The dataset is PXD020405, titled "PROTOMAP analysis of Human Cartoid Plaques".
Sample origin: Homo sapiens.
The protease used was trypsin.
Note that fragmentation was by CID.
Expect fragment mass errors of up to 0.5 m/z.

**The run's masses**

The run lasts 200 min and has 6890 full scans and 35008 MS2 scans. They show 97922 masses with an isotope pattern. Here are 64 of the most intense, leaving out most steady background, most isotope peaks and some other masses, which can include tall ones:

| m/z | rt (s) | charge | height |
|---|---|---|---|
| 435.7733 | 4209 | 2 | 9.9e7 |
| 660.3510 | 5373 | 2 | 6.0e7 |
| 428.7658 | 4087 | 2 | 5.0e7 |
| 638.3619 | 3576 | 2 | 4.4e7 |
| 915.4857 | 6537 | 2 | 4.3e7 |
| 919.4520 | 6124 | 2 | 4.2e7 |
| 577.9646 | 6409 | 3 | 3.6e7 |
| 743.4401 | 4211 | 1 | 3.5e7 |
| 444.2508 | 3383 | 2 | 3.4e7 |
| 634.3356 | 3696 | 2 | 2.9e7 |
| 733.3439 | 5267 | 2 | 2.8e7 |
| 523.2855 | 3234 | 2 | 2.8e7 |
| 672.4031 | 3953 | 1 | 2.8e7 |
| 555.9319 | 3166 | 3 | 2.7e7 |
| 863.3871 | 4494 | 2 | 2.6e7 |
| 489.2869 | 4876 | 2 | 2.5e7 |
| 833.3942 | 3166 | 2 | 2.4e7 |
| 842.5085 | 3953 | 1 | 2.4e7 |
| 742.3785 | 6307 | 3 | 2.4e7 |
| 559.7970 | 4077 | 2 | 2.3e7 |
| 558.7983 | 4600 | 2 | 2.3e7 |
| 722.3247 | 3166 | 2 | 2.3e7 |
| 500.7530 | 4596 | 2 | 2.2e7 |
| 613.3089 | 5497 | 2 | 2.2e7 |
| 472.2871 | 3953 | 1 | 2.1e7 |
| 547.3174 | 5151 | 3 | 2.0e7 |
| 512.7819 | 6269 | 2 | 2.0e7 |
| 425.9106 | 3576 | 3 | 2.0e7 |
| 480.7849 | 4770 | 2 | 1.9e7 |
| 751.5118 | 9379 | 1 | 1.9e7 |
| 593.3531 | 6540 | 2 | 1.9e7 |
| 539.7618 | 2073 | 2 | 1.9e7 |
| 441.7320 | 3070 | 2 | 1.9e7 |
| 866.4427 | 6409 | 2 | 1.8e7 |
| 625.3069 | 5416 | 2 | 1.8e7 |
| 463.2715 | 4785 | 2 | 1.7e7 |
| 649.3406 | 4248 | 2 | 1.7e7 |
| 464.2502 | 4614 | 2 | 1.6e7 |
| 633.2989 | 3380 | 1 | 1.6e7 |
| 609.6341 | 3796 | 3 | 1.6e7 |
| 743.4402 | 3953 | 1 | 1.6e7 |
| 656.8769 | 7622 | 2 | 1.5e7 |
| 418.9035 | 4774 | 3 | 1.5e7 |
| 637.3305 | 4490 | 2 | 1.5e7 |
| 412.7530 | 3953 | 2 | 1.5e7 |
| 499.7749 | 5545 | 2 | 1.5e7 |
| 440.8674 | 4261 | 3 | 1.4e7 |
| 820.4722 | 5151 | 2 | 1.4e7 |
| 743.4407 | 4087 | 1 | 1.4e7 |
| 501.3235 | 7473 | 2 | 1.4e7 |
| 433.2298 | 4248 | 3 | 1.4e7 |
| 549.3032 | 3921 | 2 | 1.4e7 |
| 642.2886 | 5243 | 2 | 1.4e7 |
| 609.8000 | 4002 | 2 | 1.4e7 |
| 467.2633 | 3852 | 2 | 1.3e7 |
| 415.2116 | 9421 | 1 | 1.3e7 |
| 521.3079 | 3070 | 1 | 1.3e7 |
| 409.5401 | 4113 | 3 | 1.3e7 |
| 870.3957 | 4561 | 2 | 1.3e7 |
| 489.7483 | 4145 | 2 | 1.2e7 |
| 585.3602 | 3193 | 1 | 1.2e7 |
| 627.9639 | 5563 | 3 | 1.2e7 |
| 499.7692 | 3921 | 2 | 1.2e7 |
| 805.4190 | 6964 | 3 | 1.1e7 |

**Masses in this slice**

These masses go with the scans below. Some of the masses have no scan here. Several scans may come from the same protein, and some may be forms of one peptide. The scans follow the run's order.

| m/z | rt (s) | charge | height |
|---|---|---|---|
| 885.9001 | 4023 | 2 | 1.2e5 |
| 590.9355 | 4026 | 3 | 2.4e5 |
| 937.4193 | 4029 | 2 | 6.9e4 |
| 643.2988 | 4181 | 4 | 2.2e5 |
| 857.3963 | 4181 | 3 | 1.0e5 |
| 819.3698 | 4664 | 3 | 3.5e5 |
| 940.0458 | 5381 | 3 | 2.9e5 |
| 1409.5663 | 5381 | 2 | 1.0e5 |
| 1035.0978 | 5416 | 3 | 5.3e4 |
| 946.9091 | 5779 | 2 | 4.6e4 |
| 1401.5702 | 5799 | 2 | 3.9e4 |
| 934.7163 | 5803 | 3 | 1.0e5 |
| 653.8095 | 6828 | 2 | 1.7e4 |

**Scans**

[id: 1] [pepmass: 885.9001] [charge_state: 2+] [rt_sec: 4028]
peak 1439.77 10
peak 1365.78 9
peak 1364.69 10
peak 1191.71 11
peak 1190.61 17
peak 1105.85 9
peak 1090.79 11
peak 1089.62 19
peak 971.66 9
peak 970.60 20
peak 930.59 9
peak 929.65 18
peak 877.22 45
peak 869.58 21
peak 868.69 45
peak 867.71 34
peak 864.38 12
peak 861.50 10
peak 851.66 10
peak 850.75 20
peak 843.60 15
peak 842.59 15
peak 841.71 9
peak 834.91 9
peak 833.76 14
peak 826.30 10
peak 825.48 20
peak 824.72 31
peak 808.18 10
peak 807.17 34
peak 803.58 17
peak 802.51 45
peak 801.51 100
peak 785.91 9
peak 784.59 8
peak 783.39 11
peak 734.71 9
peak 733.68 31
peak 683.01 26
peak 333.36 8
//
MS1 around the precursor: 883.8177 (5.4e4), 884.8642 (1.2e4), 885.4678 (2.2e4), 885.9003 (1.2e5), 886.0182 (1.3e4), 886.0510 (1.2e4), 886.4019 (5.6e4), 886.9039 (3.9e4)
Suggested sequence: ASFTC(+71.04)TC(+57.02)KPGWQGEK (probable)
Protein: Vitamin K-dependent protein S (PROS1, P07225)
Peak annotations: 333.36 [y3]; 683.01 [y11²⁺]; 733.68 [y12²⁺]; 801.51 [y7]; 802.51 [y7+i]; 807.17 [y13²⁺]; 841.71 [y14-H2O²⁺]; 842.59 [b7]; 850.75 [y14²⁺]; 877.22 [precursor-H2O²⁺]; 929.65 [y8]; 930.59 [y8+i]; 970.60 [b8]; 971.66 [b8+i]; 1089.62 [y9]; 1090.79 [y9+i]; 1190.61 [y10]; 1191.71 [y10+i]; 1364.69 [y11]; 1365.78 [y11+i]

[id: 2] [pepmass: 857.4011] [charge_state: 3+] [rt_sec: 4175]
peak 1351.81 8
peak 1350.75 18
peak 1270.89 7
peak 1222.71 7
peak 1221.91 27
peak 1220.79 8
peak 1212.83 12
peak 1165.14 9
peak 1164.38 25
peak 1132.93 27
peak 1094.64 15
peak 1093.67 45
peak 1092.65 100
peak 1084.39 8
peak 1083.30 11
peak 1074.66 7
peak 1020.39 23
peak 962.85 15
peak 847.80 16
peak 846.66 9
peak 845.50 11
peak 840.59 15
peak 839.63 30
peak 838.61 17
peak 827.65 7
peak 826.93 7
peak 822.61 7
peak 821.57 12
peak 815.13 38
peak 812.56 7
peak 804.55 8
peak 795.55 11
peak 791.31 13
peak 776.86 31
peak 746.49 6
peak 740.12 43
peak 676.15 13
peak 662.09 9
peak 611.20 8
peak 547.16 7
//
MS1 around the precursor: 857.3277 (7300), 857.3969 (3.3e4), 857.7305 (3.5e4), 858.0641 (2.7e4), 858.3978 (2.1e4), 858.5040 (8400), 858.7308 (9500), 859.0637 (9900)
Suggested sequence: KDC(+57.02)KDVDEC(+57.02)SLKPSIC(+57.02)GTAVC(+57.02)K (probable)
Protein: Vitamin K-dependent protein S (PROS1, P07225)
Peak annotations: 547.16 [y10²⁺]; 611.20 [y11²⁺]; 676.15 [b11²⁺]; 740.12 [b12²⁺]; 746.49 [b6]; 791.31 [y14²⁺]; 795.55 [y7]; 815.13 [y21³⁺]; 962.85 [y17²⁺]; 1020.39 [y18²⁺]; 1083.30 [b19²⁺]; 1092.65 [y10]; 1093.67 [y10+i]; 1132.93 [b20²⁺]; 1164.38 [y20²⁺]; 1212.83 [b21²⁺ or y21-H2O²⁺]; 1220.79 [y11]; 1221.91 [y21²⁺]; 1350.75 [b11]; 1351.81 [b11+i]

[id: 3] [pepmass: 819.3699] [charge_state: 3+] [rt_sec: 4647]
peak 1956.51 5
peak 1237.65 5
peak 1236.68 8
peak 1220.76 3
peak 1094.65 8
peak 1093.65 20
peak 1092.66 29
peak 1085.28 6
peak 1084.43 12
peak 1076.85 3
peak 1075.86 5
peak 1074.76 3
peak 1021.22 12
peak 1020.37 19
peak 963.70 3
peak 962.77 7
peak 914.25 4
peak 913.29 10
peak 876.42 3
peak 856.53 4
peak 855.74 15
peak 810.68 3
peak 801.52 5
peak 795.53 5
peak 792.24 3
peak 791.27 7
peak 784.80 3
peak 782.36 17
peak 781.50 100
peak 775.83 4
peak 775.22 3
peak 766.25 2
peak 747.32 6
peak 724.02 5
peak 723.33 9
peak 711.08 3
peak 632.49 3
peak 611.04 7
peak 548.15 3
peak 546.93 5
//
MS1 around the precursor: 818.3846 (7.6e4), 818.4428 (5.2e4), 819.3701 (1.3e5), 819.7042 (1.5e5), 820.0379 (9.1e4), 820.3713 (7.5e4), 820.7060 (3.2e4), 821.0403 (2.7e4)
Suggested sequence: no reliable match

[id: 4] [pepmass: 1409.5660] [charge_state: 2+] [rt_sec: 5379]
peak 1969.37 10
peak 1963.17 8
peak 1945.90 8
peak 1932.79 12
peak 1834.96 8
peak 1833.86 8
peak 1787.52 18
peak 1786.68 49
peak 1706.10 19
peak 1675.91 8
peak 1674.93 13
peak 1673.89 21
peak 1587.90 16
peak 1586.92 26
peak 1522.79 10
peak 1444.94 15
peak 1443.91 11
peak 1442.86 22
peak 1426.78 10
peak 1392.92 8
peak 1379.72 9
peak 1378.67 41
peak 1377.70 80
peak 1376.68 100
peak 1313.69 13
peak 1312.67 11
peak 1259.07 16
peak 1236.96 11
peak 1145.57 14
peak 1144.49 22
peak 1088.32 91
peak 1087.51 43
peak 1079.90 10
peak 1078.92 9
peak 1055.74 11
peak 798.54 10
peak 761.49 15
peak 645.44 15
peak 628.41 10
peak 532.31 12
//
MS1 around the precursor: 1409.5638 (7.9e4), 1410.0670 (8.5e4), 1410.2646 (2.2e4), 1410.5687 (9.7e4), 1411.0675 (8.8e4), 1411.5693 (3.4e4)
Suggested sequence: SC(+57.02)VNAIPDQC(+57.02)SPLPC(+57.02)NEDGYM(+15.99)SC(+57.02)K (probable)
Protein: Vitamin K-dependent protein S (PROS1, P07225)
Peak annotations: 532.31 [b5]; 628.41 [b6-NH3]; 645.44 [b6]; 761.49 [y6]; 1087.51 [y18²⁺]; 1236.96 [y21²⁺]; 1312.67 [b12-NH3]; 1376.68 [y11]; 1377.70 [y11+i]; 1442.86 [b13]; 1443.91 [b13+i]; 1522.79 [b14-NH3]; 1586.92 [y13]; 1587.90 [y13+i]; 1673.89 [y14]; 1674.93 [y14+i]; 1833.86 [y15]; 1834.96 [y15+i]

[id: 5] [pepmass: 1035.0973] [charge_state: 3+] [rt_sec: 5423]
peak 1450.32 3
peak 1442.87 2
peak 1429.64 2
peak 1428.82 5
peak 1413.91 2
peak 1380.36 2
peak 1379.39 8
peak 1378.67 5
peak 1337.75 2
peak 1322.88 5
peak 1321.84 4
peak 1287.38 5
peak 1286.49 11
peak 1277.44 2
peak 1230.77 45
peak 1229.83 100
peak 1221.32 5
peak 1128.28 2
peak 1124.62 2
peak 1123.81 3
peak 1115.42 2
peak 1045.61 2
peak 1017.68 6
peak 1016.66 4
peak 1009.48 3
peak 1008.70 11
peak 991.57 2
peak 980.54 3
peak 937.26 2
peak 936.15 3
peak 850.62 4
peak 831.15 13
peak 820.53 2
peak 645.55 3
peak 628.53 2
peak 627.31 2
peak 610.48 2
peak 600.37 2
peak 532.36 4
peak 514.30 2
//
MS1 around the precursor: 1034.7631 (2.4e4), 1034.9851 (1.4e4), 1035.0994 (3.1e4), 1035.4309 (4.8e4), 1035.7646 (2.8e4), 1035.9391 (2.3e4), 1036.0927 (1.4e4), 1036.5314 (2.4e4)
Suggested sequence: SC(+57.02)VNAIPDQC(+57.02)SPLPC(+57.02)NEDGYMSC(+57.02)KDGK as its M+1 isotope (uncertain); SC(+57.02)VNAIPDQC(+57.02)SPLPC(+57.02)N(+0.98)EDGYMSC(+57.02)KDGK (uncertain)
Protein: Vitamin K-dependent protein S (PROS1, P07225)
Peak annotations (first sequence): 532.36 [b5]; 628.53 [b6-NH3]; 831.15 [y14²⁺]; 850.62 [b15²⁺]; 936.15 [y16²⁺]; 1045.61 [y9]; 1123.81 [y19²⁺]; 1229.83 [y21²⁺]; 1286.49 [y22²⁺]; 1321.84 [y23²⁺]; 1378.67 [y24²⁺]; 1442.87 [b13]; 1450.32 [b25²⁺]

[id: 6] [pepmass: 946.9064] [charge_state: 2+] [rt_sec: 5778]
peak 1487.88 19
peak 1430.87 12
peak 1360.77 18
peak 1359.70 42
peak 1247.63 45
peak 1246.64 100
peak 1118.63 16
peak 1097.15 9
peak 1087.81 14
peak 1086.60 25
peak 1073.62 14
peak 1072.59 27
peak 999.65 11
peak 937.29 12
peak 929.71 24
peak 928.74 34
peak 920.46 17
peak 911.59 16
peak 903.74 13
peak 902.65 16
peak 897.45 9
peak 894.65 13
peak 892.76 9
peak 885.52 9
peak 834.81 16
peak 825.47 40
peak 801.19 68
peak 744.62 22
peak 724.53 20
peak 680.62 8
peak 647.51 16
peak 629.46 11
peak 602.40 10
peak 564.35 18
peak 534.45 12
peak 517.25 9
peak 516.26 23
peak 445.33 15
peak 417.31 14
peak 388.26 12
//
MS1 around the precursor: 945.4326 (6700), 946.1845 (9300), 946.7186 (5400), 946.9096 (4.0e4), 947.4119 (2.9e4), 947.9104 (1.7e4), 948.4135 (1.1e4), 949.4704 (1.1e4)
Suggested sequence: EYLGAIC(+57.02)SC(+71.04)TC(+57.02)FGGQR (probable)
Protein: Fibronectin (FN1, P02751)
Peak annotations: 388.26 [b3-H2O]; 417.31 [y4]; 445.33 [b4-H2O]; 534.45 [b5]; 564.35 [y5]; 629.46 [b6-H2O]; 647.51 [b6]; 680.62 [y11²⁺]; 724.53 [y6]; 744.62 [y13²⁺]; 801.19 [y14²⁺]; 825.47 [y7]; 894.65 [b8]; 999.65 [y8]; 1086.60 [y9]; 1246.64 [y10]; 1247.63 [y10+i]; 1359.70 [y11]; 1360.77 [y11+i]; 1430.87 [y12]; 1487.88 [y13]

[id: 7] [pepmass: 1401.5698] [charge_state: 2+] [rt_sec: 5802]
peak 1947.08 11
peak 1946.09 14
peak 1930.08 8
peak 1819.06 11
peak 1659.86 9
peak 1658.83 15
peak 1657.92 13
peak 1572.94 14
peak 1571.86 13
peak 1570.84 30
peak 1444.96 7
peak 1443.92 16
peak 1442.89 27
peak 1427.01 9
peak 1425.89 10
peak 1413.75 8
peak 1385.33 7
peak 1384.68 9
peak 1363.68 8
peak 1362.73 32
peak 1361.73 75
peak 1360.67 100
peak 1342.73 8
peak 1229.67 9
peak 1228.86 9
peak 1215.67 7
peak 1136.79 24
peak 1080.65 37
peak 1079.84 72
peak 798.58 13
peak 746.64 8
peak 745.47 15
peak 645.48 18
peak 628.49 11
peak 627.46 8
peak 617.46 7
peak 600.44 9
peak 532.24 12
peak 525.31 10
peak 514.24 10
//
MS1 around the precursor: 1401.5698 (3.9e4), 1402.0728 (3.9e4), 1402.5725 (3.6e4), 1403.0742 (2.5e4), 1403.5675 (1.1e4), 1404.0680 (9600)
Relative to scan 4, this peptide measures about 15.99 Da lighter. Shared peaks include scan 4's b5, b6 and b13. Moved by the same mass, divided by the ion's charge: scan 4's y6 to 745.47, y11 to 1360.67, y13 to 1570.84, y14 to 1657.92, y18²⁺ to 1079.84.
Suggested sequence: SC(+57.02)VNAIPDQC(+57.02)SPLPC(+57.02)NEDGYMSC(+57.02)K (probable)
Protein: Vitamin K-dependent protein S (PROS1, P07225)
Peak annotations: 514.24 [b5-H2O]; 525.31 [y4]; 532.24 [b5]; 617.46 [a6]; 627.46 [b6-H2O]; 628.49 [b6-NH3]; 645.48 [b6]; 745.47 [y6]; 746.64 [y6+i]; 1079.84 [y18²⁺]; 1215.67 [b11-NH3]; 1228.86 [y21²⁺]; 1342.73 [y11-H2O]; 1360.67 [y11]; 1361.73 [y11+i]; 1425.89 [b13-NH3]; 1427.01 [b13-NH3+i]; 1442.89 [b13]; 1443.92 [b13+i]; 1570.84 [y13]; 1571.86 [y13+i]; 1657.92 [y14]; 1658.83 [y14+i]; 1946.09 [y16]; 1947.08 [y16+i]

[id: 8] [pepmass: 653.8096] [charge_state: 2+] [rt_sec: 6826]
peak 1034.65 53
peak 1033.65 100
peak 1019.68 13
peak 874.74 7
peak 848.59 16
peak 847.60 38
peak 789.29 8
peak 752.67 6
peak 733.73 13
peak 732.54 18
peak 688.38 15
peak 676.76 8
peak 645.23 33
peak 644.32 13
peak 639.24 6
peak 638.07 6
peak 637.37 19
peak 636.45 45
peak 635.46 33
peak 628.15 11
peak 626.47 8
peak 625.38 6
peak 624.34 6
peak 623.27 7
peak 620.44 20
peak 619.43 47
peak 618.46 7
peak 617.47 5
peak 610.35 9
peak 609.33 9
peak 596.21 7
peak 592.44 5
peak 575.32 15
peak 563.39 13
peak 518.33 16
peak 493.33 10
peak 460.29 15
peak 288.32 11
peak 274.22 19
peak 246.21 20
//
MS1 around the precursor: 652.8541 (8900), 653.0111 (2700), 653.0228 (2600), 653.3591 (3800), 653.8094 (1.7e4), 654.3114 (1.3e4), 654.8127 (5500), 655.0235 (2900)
Suggested sequence: C(+71.04)VWDLTDDLR (favoured)
Protein: Laminin subunit alpha-4 (LAMA4, Q16363), if the peptide is right
Peak annotations: 246.21 [a2]; 274.22 [b2]; 288.32 [y2]; 460.29 [b3]; 518.33 [y4]; 575.32 [b4]; 619.43 [y5]; 620.44 [y5+i]; 645.23 [precursor-H2O²⁺]; 688.38 [b5]; 732.54 [y6]; 847.60 [y7]; 848.59 [y7+i]; 1033.65 [y8]; 1034.65 [y8+i]

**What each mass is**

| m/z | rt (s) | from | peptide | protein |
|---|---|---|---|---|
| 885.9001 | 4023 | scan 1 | ASFTC(+71.04)TC(+57.02)KPGWQGEK | PROS1 |
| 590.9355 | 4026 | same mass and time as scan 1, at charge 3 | ASFTC(+71.04)TC(+57.02)KPGWQGEK | PROS1 |
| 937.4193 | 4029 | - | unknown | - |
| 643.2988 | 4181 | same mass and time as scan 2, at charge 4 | KDC(+57.02)KDVDEC(+57.02)SLKPSIC(+57.02)GTAVC(+57.02)K | PROS1 |
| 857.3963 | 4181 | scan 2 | KDC(+57.02)KDVDEC(+57.02)SLKPSIC(+57.02)GTAVC(+57.02)K | PROS1 |
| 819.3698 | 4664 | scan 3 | unknown | - |
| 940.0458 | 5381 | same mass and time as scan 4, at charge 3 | SC(+57.02)VNAIPDQC(+57.02)SPLPC(+57.02)NEDGYM(+15.99)SC(+57.02)K | PROS1 |
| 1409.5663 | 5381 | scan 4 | SC(+57.02)VNAIPDQC(+57.02)SPLPC(+57.02)NEDGYM(+15.99)SC(+57.02)K | PROS1 |
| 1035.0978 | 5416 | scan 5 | SC(+57.02)VNAIPDQC(+57.02)SPLPC(+57.02)NEDGYMSC(+57.02)KDGK as its M+1 isotope (modification uncertain) | PROS1 |
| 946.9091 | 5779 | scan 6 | EYLGAIC(+57.02)SC(+71.04)TC(+57.02)FGGQR | FN1 |
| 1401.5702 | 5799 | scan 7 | SC(+57.02)VNAIPDQC(+57.02)SPLPC(+57.02)NEDGYMSC(+57.02)K | PROS1 |
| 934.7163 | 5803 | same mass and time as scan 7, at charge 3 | SC(+57.02)VNAIPDQC(+57.02)SPLPC(+57.02)NEDGYMSC(+57.02)K | PROS1 |
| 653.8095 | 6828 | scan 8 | C(+71.04)VWDLTDDLR (uncertain) | LAMA4, if the peptide is right |

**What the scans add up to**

- Scans 1, 2, 4, 5 and 7: 4 peptides of Vitamin K-dependent protein S (PROS1, P07225). These scans cover residues 112-153 and 197-218 of its 676 residues.